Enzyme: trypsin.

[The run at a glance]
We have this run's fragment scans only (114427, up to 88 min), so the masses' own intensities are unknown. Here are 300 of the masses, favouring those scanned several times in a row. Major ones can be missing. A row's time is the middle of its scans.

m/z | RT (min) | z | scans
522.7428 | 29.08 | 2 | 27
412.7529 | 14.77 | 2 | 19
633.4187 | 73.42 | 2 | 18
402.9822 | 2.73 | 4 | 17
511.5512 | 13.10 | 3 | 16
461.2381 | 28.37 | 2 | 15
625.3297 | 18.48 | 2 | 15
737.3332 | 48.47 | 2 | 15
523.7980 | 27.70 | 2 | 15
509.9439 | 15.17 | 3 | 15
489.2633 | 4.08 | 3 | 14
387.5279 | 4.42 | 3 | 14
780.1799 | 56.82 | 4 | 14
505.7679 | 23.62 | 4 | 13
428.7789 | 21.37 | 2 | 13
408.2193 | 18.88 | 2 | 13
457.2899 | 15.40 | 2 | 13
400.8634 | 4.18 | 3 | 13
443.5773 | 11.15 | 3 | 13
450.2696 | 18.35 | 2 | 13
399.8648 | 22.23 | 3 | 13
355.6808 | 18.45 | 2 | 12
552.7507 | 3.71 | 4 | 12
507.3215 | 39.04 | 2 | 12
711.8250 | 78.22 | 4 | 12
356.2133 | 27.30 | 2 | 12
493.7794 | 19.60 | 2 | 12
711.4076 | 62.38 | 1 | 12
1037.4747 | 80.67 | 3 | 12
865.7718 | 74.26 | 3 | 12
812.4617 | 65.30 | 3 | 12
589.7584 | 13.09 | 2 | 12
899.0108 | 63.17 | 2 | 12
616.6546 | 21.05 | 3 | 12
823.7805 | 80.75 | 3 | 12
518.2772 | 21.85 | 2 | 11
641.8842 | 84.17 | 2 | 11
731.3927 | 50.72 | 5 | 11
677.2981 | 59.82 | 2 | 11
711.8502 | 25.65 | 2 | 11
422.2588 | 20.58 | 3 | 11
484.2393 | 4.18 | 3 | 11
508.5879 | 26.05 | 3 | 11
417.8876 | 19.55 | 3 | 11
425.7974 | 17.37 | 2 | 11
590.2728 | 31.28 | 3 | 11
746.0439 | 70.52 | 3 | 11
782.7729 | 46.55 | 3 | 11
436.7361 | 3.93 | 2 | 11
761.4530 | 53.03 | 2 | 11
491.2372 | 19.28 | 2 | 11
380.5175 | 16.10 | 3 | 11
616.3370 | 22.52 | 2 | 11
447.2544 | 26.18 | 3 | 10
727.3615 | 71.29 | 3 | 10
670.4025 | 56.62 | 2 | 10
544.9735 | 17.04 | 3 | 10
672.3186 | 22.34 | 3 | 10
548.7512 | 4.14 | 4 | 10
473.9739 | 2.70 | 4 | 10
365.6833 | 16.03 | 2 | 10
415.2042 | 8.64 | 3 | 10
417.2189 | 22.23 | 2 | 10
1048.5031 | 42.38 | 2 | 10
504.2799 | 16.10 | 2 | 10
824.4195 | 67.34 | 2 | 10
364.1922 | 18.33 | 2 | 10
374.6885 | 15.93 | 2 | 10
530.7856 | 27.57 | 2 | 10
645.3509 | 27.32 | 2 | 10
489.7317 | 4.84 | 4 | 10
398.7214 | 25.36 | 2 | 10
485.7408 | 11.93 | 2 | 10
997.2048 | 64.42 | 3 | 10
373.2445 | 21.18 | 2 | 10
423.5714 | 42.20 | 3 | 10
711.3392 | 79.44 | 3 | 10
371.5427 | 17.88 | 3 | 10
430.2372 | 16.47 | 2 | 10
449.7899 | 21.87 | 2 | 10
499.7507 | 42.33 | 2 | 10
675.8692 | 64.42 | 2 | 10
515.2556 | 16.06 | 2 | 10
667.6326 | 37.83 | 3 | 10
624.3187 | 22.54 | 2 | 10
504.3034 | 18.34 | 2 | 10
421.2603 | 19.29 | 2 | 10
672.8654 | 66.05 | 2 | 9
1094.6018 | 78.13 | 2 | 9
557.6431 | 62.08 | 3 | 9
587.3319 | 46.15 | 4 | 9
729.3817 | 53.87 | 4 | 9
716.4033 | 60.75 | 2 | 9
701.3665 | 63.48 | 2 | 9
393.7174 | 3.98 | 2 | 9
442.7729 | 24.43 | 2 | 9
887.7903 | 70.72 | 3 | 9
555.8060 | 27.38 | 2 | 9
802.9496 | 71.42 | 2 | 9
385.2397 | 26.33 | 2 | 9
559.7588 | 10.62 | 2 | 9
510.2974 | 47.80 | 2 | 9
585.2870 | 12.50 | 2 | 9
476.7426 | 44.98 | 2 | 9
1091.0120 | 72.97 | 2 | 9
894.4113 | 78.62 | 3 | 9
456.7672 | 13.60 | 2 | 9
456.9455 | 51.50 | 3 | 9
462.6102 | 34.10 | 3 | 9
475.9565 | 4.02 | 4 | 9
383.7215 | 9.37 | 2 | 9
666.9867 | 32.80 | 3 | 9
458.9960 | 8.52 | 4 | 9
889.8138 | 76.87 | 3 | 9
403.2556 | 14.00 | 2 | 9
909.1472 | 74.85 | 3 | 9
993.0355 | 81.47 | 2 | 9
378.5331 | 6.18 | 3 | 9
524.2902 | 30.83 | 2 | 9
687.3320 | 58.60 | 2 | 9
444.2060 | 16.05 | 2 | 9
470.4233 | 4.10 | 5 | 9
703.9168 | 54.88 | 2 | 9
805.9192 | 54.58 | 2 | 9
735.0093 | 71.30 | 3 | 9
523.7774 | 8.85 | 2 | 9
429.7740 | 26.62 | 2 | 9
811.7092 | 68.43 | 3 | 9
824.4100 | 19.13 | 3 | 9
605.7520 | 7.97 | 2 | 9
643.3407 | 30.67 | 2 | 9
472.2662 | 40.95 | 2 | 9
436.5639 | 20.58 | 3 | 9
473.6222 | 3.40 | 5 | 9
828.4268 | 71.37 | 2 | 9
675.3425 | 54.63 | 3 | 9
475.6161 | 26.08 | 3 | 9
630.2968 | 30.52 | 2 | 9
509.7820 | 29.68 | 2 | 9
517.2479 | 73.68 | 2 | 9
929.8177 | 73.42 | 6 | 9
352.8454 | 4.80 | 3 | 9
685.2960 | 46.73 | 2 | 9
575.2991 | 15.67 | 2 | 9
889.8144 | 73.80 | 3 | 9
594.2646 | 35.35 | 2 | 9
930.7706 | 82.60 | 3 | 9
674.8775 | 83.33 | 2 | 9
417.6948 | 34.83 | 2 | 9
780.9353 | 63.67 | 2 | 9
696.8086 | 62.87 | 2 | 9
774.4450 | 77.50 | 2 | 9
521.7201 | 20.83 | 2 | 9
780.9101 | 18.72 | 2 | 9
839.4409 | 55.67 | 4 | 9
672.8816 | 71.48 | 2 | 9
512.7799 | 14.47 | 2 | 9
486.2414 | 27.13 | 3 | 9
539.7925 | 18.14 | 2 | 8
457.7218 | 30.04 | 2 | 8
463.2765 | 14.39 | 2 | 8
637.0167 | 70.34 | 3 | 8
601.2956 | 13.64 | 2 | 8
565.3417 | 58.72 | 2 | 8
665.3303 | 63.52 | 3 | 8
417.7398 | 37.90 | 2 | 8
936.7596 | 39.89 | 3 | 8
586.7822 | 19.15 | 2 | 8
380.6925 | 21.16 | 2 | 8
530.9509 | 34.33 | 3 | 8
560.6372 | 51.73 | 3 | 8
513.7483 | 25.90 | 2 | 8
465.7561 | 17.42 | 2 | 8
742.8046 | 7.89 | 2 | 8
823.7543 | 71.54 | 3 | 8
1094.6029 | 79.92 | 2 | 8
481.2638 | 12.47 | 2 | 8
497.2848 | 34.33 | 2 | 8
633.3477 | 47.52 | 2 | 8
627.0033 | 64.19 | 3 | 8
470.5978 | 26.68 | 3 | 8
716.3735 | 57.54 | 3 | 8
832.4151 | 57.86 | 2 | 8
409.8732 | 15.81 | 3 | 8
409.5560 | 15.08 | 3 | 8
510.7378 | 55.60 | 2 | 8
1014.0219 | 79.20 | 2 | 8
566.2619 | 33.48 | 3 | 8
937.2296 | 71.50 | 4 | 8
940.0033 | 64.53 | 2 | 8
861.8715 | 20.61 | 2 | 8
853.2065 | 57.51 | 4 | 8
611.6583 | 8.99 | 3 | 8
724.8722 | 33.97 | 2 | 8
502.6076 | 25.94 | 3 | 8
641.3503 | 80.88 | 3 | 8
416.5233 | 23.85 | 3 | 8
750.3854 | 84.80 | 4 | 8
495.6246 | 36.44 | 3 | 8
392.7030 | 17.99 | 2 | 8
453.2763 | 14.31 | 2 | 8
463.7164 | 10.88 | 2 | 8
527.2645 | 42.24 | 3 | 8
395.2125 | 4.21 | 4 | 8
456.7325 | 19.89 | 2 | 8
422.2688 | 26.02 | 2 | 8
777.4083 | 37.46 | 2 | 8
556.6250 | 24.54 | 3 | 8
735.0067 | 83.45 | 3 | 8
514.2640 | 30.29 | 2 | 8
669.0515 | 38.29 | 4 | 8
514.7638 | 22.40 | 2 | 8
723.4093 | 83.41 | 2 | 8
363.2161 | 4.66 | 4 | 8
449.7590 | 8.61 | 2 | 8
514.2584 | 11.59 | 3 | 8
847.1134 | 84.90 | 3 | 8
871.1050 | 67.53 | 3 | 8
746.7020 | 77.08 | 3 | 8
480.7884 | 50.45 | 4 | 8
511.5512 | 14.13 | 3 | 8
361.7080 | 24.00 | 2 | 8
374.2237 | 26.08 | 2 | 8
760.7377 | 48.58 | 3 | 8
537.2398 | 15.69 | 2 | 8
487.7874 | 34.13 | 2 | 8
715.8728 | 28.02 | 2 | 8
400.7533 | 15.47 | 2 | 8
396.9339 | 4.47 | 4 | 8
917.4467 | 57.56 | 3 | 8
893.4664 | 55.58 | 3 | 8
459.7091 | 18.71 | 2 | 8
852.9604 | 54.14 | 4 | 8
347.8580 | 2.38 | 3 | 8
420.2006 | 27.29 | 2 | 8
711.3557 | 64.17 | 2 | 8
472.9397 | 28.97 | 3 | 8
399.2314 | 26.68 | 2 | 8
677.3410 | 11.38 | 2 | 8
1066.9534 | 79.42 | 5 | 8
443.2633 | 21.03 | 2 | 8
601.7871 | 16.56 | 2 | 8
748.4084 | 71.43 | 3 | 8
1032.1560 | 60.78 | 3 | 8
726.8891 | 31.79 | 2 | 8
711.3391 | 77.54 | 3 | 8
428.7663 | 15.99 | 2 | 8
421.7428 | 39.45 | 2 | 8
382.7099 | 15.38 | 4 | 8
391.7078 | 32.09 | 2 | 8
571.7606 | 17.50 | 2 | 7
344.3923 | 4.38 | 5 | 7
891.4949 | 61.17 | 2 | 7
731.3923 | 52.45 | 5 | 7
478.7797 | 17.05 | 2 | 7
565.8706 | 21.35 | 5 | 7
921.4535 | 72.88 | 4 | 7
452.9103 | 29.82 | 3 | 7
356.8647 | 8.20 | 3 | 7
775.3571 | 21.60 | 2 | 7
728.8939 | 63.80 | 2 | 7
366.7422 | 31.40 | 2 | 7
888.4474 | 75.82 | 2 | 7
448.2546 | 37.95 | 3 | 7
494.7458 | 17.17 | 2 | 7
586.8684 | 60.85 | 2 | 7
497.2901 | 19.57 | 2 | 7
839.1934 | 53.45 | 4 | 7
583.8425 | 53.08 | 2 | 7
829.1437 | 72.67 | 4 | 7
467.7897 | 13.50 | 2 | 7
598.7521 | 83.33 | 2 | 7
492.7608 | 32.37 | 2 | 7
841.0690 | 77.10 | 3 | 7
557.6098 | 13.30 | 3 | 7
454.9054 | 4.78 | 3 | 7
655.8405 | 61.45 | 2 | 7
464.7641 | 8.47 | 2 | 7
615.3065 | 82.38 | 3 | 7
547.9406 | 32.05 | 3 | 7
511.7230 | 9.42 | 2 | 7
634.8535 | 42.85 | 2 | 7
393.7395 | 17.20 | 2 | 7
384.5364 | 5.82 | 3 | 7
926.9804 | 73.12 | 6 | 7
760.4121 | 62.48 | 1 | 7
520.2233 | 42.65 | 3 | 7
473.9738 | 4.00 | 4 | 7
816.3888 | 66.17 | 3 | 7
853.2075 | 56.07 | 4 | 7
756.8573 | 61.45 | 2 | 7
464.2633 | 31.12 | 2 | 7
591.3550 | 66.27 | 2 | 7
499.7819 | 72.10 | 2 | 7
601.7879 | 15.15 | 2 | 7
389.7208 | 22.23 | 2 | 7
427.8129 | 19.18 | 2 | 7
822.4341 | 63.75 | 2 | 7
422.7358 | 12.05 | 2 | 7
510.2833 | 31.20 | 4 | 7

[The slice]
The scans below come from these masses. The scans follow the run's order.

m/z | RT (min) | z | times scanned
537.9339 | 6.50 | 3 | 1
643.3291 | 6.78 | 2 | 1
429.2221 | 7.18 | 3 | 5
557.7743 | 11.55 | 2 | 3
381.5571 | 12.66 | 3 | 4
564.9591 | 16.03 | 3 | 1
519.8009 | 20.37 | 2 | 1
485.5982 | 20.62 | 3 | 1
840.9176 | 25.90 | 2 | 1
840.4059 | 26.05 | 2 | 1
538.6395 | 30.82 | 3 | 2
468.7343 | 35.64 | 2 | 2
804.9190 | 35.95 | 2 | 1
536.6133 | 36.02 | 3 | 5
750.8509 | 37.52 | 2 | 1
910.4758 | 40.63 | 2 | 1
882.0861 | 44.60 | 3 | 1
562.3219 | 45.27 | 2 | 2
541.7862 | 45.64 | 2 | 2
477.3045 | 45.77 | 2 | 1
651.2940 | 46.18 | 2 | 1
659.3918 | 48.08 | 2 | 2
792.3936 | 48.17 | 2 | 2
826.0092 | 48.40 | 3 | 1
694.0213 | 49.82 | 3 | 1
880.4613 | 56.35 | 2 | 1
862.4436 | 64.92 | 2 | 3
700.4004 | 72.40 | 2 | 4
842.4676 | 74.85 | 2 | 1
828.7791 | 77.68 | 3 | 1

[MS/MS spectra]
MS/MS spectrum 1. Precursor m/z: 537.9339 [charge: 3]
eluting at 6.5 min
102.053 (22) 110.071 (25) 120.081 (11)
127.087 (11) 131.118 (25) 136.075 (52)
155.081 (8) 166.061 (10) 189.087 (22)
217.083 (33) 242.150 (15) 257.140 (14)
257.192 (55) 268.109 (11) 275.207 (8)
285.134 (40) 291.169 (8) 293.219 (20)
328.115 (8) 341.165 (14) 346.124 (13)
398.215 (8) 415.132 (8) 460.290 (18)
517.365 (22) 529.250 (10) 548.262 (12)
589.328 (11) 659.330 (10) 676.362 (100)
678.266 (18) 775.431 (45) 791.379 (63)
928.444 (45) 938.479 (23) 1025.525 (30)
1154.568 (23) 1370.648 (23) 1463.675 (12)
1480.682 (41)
Identified fragments: immonium Y 136.075 | int. SE-CO 189.087 | int. SE 217.083 | b2 242.150 | y2 275.207 | int. SEE-H2O 328.115 | int. SEE 346.124 | y4 460.290 | y5 589.328 | y6-NH3 659.330 | y6 676.362 | y7 775.431 | y9 1025.525 | y10 1154.568 | y12 1370.648 | y13-H2O 1480.682
Top hit: IQSEESYVSEANKK - 99%

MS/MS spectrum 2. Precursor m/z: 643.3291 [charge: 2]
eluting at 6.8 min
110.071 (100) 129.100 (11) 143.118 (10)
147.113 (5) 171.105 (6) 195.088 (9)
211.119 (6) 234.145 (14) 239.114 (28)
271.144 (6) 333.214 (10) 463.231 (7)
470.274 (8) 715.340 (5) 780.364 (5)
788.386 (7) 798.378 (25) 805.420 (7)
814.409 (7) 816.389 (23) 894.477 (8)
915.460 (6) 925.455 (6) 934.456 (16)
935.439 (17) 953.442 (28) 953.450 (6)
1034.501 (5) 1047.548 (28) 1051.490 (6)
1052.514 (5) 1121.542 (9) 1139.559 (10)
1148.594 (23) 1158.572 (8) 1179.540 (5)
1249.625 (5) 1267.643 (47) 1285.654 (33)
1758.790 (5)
Identified fragments: immonium H 110.071 | y1 147.113 | a2 211.119 | y2 234.145 | b2 239.114 | y3 333.214 | b4-H2O 463.231 | y4 470.274 | y7-NH3 788.386 | b7-H2O 798.378 | y7 805.420 | b7 816.389 | a8 925.455 | y8 934.456 | b8-H2O 935.439 | b8 953.450 | b9-H2O 1034.501 | y9 1047.548 | b9 1052.514 | b10-H2O 1121.542 | b10 1139.559 | y10 1148.594 | parent 1285.654
Top hit: HTIESTFHVSK - 99%

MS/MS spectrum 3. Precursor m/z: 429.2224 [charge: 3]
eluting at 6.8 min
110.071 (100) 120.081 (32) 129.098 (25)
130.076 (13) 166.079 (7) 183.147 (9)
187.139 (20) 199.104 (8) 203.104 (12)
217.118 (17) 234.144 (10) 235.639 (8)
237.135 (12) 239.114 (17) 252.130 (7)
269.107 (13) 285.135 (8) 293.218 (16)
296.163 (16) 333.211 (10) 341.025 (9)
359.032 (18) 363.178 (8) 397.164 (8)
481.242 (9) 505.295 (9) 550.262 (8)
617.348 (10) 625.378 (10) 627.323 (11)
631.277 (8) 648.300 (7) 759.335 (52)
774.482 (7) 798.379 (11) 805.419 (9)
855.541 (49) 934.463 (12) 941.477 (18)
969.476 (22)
Same neutral mass as scan 2, at another charge and at about the same time. Shared peaks include that scan's b2, y2, y3, y7 and y8.
Identified fragments: immonium H 110.071 | immonium F 120.081 | y2-NH3 217.118 | y2 234.144 | y4++ 235.639 | b2 239.114 | y3 333.211 | b4 481.242 | b5-H2O 550.262 | y5 617.348 | b7-H2O 798.379 | y7 805.419 | y8 934.463
Top hit: HTIESTFHVSK - 99%

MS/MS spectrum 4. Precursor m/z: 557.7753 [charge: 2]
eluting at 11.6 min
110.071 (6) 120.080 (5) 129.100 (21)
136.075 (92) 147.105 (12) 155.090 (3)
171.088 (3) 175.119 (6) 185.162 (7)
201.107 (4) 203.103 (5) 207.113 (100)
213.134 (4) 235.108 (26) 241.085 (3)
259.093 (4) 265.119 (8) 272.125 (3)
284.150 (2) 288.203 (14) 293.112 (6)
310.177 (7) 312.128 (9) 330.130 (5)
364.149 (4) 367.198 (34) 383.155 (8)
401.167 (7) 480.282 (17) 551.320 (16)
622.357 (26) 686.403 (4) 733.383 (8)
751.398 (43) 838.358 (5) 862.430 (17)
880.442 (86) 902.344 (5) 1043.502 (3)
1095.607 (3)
Identified fragments: immonium Y 136.075 | a2 207.113 | b2 235.108 | int. EE 259.093 | int. YE-CO 265.119 | int. EAA 272.125 | int. YE 293.112 | y2 310.177 | int. EEA 330.130 | b3 364.149 | y3 367.198 | int. EEAA 401.167 | y4 480.282 | y5 551.320 | y6 622.357 | y7-H2O 733.383 | y7 751.398 | y8-H2O 862.430 | y8 880.442 | y9 1043.502
Top hit: AYEEAAIGYK - 99%

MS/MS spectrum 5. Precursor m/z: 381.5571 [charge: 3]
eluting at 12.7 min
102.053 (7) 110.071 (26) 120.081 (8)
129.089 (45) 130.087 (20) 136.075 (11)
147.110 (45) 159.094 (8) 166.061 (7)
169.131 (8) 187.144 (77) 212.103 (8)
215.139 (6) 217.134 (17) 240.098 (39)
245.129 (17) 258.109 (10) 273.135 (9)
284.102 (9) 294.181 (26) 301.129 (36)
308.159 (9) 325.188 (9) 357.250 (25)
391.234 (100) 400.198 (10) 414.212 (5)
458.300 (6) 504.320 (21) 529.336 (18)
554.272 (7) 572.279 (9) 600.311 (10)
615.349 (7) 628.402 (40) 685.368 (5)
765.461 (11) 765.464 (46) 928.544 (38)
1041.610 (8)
Identified fragments: immonium H 110.071 | y1-NH3 130.087 | immonium Y 136.075 | y1 147.110 | a2 187.144 | b2 215.139 | y3 357.250 | int. YHV 400.198 | int. IYH 414.212 | y4 458.300 | y5 529.336 | y6 628.402 | b6 685.368 | y7 765.461 | y9 1041.610
Top hit: TIYHVATPLK - 99%

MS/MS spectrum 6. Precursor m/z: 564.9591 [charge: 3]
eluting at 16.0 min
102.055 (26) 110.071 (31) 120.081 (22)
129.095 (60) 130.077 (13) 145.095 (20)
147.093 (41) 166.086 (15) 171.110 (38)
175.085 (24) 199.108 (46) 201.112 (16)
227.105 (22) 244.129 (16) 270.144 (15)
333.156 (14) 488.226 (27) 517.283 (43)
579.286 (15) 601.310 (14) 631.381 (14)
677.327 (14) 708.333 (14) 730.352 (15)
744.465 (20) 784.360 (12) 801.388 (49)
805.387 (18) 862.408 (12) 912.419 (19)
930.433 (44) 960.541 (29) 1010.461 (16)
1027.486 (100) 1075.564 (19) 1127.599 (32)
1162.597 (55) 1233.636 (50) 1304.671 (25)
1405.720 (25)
Identified fragments: immonium E 102.055 | int. TAA 244.129 | b3-H2O 270.144 | y5 631.381 | y6 744.465 | y8 960.541 | y9 1075.564 | y10 1162.597 | y11 1233.636 | y12 1304.671 | y13 1405.720
Top hit: SSLTAASDSELQDIKK - 99%

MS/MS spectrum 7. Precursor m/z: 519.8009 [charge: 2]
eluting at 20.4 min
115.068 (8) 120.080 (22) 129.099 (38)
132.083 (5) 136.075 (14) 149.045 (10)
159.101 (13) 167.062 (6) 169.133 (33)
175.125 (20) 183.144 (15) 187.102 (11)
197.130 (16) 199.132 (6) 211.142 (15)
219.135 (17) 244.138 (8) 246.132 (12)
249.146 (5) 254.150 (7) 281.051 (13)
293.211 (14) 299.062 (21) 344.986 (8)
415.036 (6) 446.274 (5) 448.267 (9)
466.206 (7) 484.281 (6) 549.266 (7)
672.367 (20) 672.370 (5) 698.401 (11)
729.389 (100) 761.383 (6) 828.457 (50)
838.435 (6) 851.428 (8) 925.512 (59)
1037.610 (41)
Identified fragments: b2 211.142 | int. PVG 254.150 | y4 446.274 | y6 672.367 | y7 729.389 | y8 828.457 | y9 925.512
Top hit: IPVGPETLGR - 95%

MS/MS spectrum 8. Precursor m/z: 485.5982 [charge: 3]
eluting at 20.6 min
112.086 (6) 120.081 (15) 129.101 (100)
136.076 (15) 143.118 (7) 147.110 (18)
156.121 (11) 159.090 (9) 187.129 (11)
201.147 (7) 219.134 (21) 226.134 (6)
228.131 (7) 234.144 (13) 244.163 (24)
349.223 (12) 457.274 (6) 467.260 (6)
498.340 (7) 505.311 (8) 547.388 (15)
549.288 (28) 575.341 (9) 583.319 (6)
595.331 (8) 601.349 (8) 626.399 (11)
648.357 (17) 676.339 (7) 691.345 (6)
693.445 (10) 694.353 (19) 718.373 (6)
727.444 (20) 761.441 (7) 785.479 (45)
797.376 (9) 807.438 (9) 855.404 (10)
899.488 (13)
Identified fragments: y1-H2O 129.101 | y1 147.110 | y2 234.144 | y5 549.288 | y6 648.357 | b6-H2O 676.339 | b6 694.353 | y7 761.441 | b7 807.438
Top hit: VLHDTQLVSDLSK - 90%

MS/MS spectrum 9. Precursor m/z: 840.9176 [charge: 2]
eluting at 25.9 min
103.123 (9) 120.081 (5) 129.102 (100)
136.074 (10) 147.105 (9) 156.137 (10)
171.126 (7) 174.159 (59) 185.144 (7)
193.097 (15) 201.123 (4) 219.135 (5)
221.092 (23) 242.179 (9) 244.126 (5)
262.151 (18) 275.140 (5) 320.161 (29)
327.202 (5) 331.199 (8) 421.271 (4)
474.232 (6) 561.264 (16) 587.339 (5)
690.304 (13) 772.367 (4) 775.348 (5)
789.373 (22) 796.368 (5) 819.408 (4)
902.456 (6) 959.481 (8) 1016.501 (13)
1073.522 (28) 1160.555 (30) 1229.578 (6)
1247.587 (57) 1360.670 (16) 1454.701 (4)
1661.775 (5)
Identified fragments: immonium Y 136.074 | a2 193.097 | int. IS 201.123 | b2 221.092 | y2 262.151 | b3 320.161 | int. GGIV 327.202 | y4 474.232 | y5 561.264 | y6 690.304 | y7 789.373 | y8 902.456 | y9 959.481 | y10 1016.501 | y11 1073.522 | y12 1160.555 | y13-H2O 1229.578 | y13 1247.587 | y14 1360.670
Top hit: GYVISSGGGIVESPDSR as its M+1 isotope - 99%

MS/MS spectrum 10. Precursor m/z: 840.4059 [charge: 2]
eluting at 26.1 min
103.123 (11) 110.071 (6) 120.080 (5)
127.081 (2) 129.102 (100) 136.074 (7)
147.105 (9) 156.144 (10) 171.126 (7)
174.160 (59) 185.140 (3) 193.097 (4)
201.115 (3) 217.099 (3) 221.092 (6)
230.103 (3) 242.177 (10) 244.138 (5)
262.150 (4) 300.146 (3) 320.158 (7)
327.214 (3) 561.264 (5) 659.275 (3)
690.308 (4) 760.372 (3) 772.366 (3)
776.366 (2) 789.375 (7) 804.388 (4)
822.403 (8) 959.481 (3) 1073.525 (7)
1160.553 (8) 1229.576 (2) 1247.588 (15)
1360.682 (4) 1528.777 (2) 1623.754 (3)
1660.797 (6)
Identified fragments: immonium Y 136.074 | a2 193.097 | b2 221.092 | y2-H2O 244.138 | y2 262.150 | b3 320.158 | y5 561.264 | y6 690.308 | y7 789.375 | y9 959.481 | y11 1073.525 | y12 1160.553 | y13-H2O 1229.576 | y13 1247.588 | y14 1360.682
Top hit: GYVISSGGGIVESPDSR - 90%

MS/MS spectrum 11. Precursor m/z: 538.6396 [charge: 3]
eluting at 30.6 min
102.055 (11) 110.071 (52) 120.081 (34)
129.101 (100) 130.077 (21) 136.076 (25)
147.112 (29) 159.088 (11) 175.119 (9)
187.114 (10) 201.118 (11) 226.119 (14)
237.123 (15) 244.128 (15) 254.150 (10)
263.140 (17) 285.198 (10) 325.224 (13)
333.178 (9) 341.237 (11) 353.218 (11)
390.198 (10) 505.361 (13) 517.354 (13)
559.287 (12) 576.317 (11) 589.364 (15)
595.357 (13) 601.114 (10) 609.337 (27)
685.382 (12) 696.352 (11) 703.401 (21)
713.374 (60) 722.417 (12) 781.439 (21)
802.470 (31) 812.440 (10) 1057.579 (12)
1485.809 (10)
Identified fragments: immonium E 102.055 | immonium H 110.071 | y1-H2O 129.101 | immonium Y 136.076 | y1 147.112 | y2-NH3 244.128 | y3 390.198 | b5-NH3 559.287 | b5 576.317 | y6-H2O 685.382 | b6-NH3 696.352 | y6 703.401 | b6 713.374 | y7 802.470 | b7 812.440 | y13 1485.809
Top hit: KYGLNHVVSLIENK - 99%

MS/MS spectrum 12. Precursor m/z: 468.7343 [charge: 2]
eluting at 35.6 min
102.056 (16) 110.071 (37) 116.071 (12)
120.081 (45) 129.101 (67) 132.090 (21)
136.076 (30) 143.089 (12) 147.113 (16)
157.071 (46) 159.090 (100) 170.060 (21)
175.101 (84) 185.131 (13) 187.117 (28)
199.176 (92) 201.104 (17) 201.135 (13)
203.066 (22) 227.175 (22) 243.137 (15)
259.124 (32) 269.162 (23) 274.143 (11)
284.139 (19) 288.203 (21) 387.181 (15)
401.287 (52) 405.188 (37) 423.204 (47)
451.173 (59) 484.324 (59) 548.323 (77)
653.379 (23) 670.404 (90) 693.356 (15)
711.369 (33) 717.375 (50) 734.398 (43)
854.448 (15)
Identified fragments: immonium W 159.090 | b2 203.066 | y2 288.203 | y3 401.287 | y4-CH4SO 484.324 | y4 548.323 | y5-CH4SO 670.404 | y5-NH3 717.375 | y5 734.398
Top hit: SDWM(ox)LIR - 50%; alternatively SDWM(ox)LLR - 50%

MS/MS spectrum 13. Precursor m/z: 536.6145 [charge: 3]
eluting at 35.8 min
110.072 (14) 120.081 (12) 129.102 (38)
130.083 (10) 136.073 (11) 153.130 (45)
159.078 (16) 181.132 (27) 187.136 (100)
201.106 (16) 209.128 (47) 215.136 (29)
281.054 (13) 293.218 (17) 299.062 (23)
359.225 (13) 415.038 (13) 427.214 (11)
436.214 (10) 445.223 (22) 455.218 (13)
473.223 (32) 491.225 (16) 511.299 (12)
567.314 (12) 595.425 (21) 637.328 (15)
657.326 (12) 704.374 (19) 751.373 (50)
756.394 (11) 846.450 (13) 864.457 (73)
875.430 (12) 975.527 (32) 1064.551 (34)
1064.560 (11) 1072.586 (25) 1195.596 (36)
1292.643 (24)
Identified fragments: immonium H 110.072 | immonium F 120.081 | y1-H2O 129.102 | immonium Y 136.073 | b2 215.136 | y5 567.314 | y6 704.374 | y10 1064.551 | y11 1195.596 | y12 1292.643
Top hit: TITPMGGFVHYGSIK - 90%

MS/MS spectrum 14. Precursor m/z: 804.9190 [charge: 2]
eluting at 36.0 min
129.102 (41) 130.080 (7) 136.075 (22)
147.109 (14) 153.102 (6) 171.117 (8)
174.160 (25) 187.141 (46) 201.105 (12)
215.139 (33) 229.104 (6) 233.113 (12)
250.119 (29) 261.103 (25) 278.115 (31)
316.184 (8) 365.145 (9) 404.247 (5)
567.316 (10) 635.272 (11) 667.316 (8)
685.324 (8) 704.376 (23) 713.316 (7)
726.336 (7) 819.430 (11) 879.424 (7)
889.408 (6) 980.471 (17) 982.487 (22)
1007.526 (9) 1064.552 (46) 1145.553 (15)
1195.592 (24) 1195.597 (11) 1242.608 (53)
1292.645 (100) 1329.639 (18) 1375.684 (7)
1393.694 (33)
Identified fragments: y1-H2O 129.102 | immonium Y 136.075 | a2 187.141 | b2 215.139 | b3 316.184 | y4 404.247 | y5 567.316 | y6 704.376 | y9 1007.526 | y10 1064.552 | y11 1195.592 | y12 1292.645 | y13-H2O 1375.684 | y13 1393.694
Top hit: TITPMGGFVHYGSIK as its M+1 isotope - 99%

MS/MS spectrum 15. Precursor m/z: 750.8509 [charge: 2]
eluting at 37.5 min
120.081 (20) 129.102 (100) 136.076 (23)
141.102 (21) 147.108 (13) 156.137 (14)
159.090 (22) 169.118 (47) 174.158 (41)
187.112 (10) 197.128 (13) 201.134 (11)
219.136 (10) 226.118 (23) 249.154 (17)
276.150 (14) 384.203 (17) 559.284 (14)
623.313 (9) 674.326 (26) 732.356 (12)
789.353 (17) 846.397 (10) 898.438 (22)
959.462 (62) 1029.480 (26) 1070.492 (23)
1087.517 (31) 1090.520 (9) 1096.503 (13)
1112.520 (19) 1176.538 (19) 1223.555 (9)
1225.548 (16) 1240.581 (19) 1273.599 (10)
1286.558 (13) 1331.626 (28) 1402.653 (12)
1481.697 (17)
Identified fragments: immonium F 120.081 | b2 197.128 | y5 623.313 | y7 898.438 | y8 1029.480 | y9-CH4SO 1112.520 | y10-CH4SO 1240.581 | y10-H2O 1286.558
Top hit: PVQM(ox)MFQEATFR - 85%; alternatively anything else - 15%

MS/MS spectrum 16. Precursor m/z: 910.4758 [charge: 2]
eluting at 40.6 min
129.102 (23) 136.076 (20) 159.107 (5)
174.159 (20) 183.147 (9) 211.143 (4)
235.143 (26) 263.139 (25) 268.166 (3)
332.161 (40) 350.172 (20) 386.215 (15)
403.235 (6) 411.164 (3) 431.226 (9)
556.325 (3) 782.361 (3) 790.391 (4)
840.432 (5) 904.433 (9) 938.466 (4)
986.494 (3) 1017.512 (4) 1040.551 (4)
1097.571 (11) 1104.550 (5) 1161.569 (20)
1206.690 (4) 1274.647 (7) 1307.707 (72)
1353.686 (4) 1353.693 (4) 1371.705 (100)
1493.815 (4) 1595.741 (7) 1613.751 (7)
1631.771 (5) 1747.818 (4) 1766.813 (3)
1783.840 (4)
Identified fragments: immonium Y 136.076 | int. PL-CO 183.147 | int. PL 211.143 | a2 235.143 | b2 263.139 | int. PLG 268.166 | b3-H2O 332.161 | b3 350.172 | y3 386.215 | b4-H2O 431.226 | y5 556.325 | y7 790.391 | y8-CH4SO 840.432 | y8 904.433 | y9 1017.512 | y10-CH4SO 1040.551 | y11-CH4SO 1097.571 | y10 1104.550 | y11 1161.569 | y12 1274.647 | y13-CH4SO 1307.707 | y13-H2O 1353.693 | y13 1371.705 | y15-CH4SO 1493.815
Top hit: YVSVPLGSINSM(ox)GLPNR - 99%

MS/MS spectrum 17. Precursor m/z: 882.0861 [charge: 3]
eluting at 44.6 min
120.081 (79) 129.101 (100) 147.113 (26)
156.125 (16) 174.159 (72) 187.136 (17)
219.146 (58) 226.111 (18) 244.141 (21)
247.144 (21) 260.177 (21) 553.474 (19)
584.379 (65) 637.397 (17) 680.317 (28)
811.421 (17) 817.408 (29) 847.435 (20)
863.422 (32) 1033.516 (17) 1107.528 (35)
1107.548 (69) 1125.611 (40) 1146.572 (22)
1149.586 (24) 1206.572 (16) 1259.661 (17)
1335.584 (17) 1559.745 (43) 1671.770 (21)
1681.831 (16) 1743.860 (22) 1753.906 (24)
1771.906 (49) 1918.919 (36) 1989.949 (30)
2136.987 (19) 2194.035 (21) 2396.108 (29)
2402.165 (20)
Identified fragments: immonium F 120.081 | y1-H2O 129.101 | y1 147.113 | a2 219.146 | b2 247.144 | y5 584.379 | y10 1125.611 | y16 1918.919 | y17 1989.949 | y19 2194.035 | y21 2396.108
Top hit: VFSN(deam)GFAYNYSEHPELSDPQVLK as its M+2 isotope - 85%; alternatively anything else - 15%

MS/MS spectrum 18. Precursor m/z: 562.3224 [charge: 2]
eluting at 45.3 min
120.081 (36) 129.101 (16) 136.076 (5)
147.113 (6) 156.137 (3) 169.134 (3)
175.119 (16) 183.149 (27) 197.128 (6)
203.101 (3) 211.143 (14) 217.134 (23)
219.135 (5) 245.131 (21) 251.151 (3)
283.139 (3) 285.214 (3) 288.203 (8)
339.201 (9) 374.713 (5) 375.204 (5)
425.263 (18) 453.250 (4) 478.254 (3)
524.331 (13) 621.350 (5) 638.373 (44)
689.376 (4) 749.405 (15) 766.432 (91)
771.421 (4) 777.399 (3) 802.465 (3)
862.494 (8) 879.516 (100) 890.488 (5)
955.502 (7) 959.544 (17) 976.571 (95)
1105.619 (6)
Identified fragments: immonium F 120.081 | y1 175.119 | int. PL-CO 183.149 | int. PL 211.143 | a2 217.134 | b2 245.131 | int. HI 251.151 | y2 288.203 | int. PLQ 339.201 | y6-NH3++ 375.204 | y3 425.263 | y4 524.331 | y5-NH3 621.350 | y5 638.373 | int. PLQNVH 689.376 | y6-NH3 749.405 | y6 766.432 | y7-NH3 862.494 | y7 879.516 | y8-NH3 959.544 | y8 976.571
Top hit: FPLQNVHIR - 99%

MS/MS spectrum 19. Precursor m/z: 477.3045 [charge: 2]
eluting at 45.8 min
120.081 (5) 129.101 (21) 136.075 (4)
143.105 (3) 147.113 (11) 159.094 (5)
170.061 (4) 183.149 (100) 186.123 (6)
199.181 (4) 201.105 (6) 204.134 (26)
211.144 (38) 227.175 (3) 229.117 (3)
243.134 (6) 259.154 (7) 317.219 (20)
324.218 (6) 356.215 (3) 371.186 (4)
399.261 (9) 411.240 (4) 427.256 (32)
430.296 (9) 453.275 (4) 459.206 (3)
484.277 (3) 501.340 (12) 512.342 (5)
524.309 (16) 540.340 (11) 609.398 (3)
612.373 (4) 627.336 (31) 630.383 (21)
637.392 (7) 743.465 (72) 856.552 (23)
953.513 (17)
Identified fragments: y1-H2O 129.101 | y1 147.113 | a2 183.149 | y2-H2O 186.123 | int. II-CO 199.181 | y2 204.134 | b2 211.144 | int. II 227.175 | int. IE 243.134 | y3 317.219 | int. IIEA 427.256 | b4 453.275 | y5 501.340 | b5 524.309 | a6 609.398 | y6-H2O 612.373 | y6 630.383 | b6 637.392 | y7 743.465 | y8 856.552
Top hit: PIIEALIGK - 99%

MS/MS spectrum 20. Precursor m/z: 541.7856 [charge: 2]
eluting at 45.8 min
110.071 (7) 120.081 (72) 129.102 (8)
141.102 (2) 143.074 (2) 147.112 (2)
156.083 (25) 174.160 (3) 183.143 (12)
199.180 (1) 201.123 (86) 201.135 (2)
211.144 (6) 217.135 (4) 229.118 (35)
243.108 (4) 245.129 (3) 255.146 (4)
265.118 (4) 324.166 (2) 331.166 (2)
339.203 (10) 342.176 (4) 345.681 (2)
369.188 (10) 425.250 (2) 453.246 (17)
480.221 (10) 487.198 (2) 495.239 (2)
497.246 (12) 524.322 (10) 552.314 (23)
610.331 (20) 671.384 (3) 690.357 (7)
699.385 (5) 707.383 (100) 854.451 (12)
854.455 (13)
Identified fragments: immonium H 110.071 | immonium F 120.081 | a2 201.123 | int. PL 211.144 | int. FP-CO 217.135 | b2 229.118 | int. QN 243.108 | int. FP 245.129 | y2 255.146 | int. PLQ 339.203 | int. QNV 342.176 | y6-NH3++ 345.681 | y3 369.188 | int. PLQN 453.246 | y4-NH3 480.221 | y4 497.246 | int. PLQNV 552.314 | y5 610.331 | y6-NH3 690.357 | y6 707.383 | y7 854.451
Top hit: DIFPLQNVH - 99%

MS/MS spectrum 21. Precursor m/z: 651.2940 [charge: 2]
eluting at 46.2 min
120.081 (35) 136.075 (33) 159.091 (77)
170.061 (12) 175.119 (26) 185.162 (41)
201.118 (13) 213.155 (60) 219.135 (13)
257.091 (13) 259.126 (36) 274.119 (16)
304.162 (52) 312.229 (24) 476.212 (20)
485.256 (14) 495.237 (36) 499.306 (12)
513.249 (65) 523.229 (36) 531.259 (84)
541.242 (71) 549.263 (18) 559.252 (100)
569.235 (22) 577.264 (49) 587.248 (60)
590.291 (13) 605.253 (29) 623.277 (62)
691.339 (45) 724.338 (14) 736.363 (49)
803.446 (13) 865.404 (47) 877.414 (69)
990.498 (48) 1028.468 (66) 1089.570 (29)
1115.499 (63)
Identified fragments: immonium F 120.081 | immonium Y 136.075 | immonium W 159.091 | y1 175.119 | b2 274.119 | y2 304.162 | y4 476.212 | y5 623.277 | y6 736.363 | y7 865.404 | y8 1028.468 | y9 1115.499
Top hit: WSYEIFGDER - 99%

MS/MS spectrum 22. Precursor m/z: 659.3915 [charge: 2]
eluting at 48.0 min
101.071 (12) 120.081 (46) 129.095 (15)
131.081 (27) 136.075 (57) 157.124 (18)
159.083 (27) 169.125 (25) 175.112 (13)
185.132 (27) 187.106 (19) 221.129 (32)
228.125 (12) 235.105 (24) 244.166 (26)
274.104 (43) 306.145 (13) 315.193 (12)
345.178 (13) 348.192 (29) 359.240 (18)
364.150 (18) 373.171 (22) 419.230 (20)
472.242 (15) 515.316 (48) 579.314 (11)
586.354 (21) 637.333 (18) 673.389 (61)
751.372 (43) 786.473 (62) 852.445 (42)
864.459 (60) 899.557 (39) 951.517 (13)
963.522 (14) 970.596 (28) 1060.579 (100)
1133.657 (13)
Identified fragments: immonium Y 136.075 | int. AYA 306.145 | b3 348.192 | b4 419.230 | y5 515.316 | y6 586.354 | y7 673.389 | y8 786.473 | y9 899.557 | y10 970.596 | y11 1133.657
Top hit: LAYALLSAPASLK - 99%

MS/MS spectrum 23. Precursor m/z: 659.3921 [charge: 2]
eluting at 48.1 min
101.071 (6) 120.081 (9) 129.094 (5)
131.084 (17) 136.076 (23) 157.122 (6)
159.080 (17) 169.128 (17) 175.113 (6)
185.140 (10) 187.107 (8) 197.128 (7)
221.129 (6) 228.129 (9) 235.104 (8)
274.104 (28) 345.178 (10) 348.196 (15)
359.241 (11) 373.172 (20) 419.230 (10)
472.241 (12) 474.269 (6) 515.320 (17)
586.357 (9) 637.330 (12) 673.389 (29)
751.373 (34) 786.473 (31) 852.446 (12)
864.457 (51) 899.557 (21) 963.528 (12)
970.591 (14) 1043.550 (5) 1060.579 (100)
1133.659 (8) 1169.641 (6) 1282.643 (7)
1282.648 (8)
Same precursor as scan 22 and at about the same time. Recurring here: scan 22's b4, y5, y6, y7, y8, y9, y10 and y11.
Identified fragments: immonium Y 136.076 | b3 348.196 | b4 419.230 | y5 515.320 | y6 586.357 | y7 673.389 | y8 786.473 | y9 899.557 | y10 970.591 | y11 1133.659
Top hit: LAYALLSAPASLK - 99%

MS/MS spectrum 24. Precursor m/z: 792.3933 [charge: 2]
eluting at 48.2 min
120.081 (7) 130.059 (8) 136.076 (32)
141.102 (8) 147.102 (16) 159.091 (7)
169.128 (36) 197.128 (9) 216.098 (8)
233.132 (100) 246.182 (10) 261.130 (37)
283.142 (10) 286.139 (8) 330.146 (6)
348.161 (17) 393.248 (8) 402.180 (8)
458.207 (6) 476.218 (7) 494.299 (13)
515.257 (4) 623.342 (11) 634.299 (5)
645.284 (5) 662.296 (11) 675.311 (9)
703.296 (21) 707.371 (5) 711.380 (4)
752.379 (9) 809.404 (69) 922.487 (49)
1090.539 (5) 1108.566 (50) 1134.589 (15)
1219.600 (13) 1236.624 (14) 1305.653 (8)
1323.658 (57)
Identified fragments: immonium F 120.081 | immonium W 159.091 | b2-CH4SO 197.128 | int. SQ 216.098 | a2 233.132 | y2 246.182 | b2 261.130 | b3-H2O 330.146 | b3 348.161 | y3 393.248 | int. SQW 402.180 | b4-H2O 458.207 | b4 476.218 | y4 494.299 | y5 623.342 | a5 634.299 | b5 662.296 | b6-CH4SO 711.380 | y6 752.379 | y7 809.404 | y8 922.487 | y9 1108.566 | y10-NH3 1219.600 | y10 1236.624 | y11-H2O 1305.653 | y11 1323.658
Top hit: M(ox)ISQWLGEETFVK - 99%

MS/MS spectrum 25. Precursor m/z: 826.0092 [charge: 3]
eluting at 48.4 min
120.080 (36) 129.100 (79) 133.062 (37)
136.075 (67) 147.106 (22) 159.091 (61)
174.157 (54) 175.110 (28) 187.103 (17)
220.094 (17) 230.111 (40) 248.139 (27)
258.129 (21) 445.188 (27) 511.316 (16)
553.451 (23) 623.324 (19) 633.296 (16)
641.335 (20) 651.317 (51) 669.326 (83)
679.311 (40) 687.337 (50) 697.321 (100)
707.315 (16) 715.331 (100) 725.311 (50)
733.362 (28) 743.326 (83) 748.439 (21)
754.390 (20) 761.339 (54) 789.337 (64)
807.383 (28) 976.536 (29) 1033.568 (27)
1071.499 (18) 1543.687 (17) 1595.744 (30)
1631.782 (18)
Identified fragments: -
Top hit: unknown

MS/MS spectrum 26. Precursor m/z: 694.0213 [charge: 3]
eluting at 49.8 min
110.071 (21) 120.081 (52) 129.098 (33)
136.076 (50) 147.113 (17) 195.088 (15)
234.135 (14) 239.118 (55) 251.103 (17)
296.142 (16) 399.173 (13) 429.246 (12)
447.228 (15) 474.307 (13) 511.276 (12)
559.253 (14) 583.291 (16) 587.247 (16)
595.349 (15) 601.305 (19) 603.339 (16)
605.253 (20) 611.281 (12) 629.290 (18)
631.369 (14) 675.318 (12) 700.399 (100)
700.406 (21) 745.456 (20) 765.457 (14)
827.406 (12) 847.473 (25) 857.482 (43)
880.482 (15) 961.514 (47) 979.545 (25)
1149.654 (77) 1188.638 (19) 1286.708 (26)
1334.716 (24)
Identified fragments: immonium F 120.081 | immonium Y 136.076 | y4 474.307 | b5-H2O 559.253 | y5 603.339 | y6 700.399 | y7 847.473 | y8 961.514 | y11 1188.638
Top hit: YINEGNTVGAVNFPEVSLR as its M+1 isotope - 85%; alternatively anything else - 15%

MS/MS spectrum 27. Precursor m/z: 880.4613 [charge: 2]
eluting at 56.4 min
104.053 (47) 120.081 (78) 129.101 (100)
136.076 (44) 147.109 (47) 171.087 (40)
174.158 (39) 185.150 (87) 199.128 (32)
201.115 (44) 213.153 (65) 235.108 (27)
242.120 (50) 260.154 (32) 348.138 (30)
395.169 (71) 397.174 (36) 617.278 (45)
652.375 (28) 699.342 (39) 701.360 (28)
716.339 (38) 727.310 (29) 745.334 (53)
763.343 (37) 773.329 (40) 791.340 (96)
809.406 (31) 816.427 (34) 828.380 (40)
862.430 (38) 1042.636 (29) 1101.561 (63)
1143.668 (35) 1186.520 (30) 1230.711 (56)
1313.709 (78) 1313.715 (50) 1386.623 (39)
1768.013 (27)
Identified fragments: immonium M 104.053 | immonium F 120.081 | y1-H2O 129.101 | immonium Y 136.076 | b2 235.108 | b3-H2O 348.138 | y10 1042.636 | y11 1143.668 | y12 1230.711
Top hit: FSMYSTSVNNAILALK as its M+1 isotope - 90%

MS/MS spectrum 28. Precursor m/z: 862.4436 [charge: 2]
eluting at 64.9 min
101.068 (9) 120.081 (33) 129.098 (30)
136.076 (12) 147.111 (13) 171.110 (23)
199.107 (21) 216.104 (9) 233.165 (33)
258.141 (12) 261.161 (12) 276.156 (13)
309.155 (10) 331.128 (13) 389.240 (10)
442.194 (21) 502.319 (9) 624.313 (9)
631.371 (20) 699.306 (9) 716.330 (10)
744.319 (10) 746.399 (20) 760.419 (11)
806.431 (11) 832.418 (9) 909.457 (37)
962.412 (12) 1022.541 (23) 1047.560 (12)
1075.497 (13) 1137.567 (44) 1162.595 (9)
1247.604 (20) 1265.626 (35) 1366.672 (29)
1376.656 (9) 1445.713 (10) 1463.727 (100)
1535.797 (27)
Identified fragments: immonium F 120.081 | immonium Y 136.076 | y1 147.111 | int. PT 199.107 | a2 233.165 | y2-H2O 258.141 | b2 261.161 | y2 276.156 | y3 389.240 | int. PTQD 442.194 | y4 502.319 | y10-H2O++ 624.313 | y5 631.371 | y6 746.399 | y7 909.457 | y8 1022.541 | y9 1137.567 | y10-H2O 1247.604 | y10 1265.626 | y11 1366.672 | y12-H2O 1445.713 | y12 1463.727
Top hit: LFPTQDLYDELIEK - 99%

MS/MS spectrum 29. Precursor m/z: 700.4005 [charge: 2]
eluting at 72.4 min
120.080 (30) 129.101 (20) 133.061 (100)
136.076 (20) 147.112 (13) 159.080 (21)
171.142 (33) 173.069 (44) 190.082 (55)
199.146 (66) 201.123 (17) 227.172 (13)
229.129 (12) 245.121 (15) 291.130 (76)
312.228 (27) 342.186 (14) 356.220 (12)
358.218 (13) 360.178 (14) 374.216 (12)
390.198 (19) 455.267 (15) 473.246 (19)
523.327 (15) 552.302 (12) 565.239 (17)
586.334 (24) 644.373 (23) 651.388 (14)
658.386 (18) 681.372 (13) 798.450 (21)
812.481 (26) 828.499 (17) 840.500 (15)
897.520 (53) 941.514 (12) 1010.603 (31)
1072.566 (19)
Identified fragments: immonium F 120.080 | y1 133.061 | y2 190.082 | b2 199.146 | int. VT 201.123 | y3 291.130 | b3 312.228 | y4 390.198 | b7 644.373 | b9 840.500 | b10 897.520 | y11 941.514 | b11 1010.603
Top hit: VVIFGAGPVGLVTGN - 99%

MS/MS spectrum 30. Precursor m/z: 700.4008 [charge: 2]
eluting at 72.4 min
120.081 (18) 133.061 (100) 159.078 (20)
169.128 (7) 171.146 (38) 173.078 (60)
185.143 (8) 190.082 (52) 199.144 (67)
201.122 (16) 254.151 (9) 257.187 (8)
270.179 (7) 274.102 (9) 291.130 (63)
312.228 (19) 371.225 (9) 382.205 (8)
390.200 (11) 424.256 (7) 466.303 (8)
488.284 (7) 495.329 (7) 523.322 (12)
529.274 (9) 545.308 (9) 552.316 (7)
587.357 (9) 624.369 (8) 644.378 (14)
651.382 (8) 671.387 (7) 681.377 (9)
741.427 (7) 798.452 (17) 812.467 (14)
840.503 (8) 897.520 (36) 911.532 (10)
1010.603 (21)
The same precursor as scan 29 and at about the same time. Shared peaks include that scan's b7, b9, b10, b11, y1, y2, y3 and y4.
Identified fragments: immonium F 120.081 | y1 133.061 | int. TG 159.078 | y2 190.082 | b2 199.144 | int. VT 201.122 | int. GPV 254.151 | int. VGL 270.179 | y3-NH3 274.102 | y3 291.130 | b3 312.228 | y4 390.200 | int. PVGLV 466.303 | b6 587.357 | b7 644.378 | b8 741.427 | b9 840.503 | b10 897.520 | b11 1010.603
Top hit: VVIFGAGPVGLVTGN - 99%

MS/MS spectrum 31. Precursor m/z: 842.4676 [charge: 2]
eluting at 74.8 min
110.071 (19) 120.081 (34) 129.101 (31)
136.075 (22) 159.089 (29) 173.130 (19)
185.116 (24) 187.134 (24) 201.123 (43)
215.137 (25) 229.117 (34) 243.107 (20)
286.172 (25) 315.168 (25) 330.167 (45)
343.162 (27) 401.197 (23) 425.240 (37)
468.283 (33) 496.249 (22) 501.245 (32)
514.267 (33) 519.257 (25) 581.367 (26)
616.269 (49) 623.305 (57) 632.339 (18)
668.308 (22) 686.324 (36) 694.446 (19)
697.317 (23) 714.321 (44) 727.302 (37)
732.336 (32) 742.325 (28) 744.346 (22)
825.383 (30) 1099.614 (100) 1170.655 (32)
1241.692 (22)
Identified fragments: immonium H 110.071 | immonium Y 136.075 | a2 201.123 | b2 229.117 | y2 243.107 | b3 330.167 | b4-H2O 425.240 | int. PGTVL 468.283 | y4-H2O 501.245 | y4 519.257 | int. PGTVLI 581.367 | y5 632.339 | y10 1099.614 | y11 1170.655 | y12 1241.692
Top hit: DITLAAPGTVLILYSH - 99%

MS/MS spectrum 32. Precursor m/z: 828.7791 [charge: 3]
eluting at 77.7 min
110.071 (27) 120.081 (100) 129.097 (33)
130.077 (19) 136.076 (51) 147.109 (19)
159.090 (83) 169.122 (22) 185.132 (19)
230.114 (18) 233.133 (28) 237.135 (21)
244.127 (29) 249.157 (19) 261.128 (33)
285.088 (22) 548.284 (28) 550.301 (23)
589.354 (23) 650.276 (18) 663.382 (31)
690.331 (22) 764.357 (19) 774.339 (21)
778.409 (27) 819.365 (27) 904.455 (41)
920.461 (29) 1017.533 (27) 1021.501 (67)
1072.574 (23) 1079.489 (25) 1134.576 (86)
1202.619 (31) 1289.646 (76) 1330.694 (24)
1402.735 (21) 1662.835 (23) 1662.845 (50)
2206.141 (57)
Identified fragments: immonium H 110.071 | immonium F 120.081 | immonium Y 136.076 | b2 237.135 | b5 550.301 | b6 663.382 | b7 778.409 | b9 1021.501 | b10 1134.576 | b12 1330.694 | b20 2206.141
Top hit: HVAELLDQDLPVLIYAGDKDFI - 75%; alternatively anything else - 25%

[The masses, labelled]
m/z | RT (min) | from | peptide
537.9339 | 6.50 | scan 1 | IQSEESYVSEANKK
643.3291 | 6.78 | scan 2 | HTIESTFHVSK
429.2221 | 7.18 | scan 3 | HTIESTFHVSK
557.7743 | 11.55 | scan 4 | AYEEAAIGYK
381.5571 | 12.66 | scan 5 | TIYHVATPLK
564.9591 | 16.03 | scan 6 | SSLTAASDSELQDIKK
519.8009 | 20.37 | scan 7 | IPVGPETLGR
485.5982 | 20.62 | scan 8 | VLHDTQLVSDLSK
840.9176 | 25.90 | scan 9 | GYVISSGGGIVESPDSR as its M+1 isotope
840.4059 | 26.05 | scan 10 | GYVISSGGGIVESPDSR
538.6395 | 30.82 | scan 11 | KYGLNHVVSLIENK
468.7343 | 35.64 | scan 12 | SDWM(ox)LIR (I or L uncertain)
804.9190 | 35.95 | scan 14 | TITPMGGFVHYGSIK as its M+1 isotope
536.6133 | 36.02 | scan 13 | TITPMGGFVHYGSIK
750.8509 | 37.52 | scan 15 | PVQM(ox)MFQEATFR
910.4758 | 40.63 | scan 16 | YVSVPLGSINSM(ox)GLPNR
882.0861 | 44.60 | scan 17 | VFSN(deam)GFAYNYSEHPELSDPQVLK as its M+2 isotope
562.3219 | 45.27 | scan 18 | FPLQNVHIR
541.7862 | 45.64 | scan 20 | DIFPLQNVH
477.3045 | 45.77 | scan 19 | PIIEALIGK
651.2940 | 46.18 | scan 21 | WSYEIFGDER
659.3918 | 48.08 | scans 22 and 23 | LAYALLSAPASLK
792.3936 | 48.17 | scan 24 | M(ox)ISQWLGEETFVK
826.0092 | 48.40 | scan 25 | no label
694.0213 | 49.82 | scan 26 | YINEGNTVGAVNFPEVSLR as its M+1 isotope
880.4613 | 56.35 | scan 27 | FSMYSTSVNNAILALK as its M+1 isotope
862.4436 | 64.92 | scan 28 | LFPTQDLYDELIEK
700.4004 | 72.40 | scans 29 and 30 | VVIFGAGPVGLVTGN
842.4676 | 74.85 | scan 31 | DITLAAPGTVLILYSH
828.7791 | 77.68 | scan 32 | HVAELLDQDLPVLIYAGDKDFI (uncertain)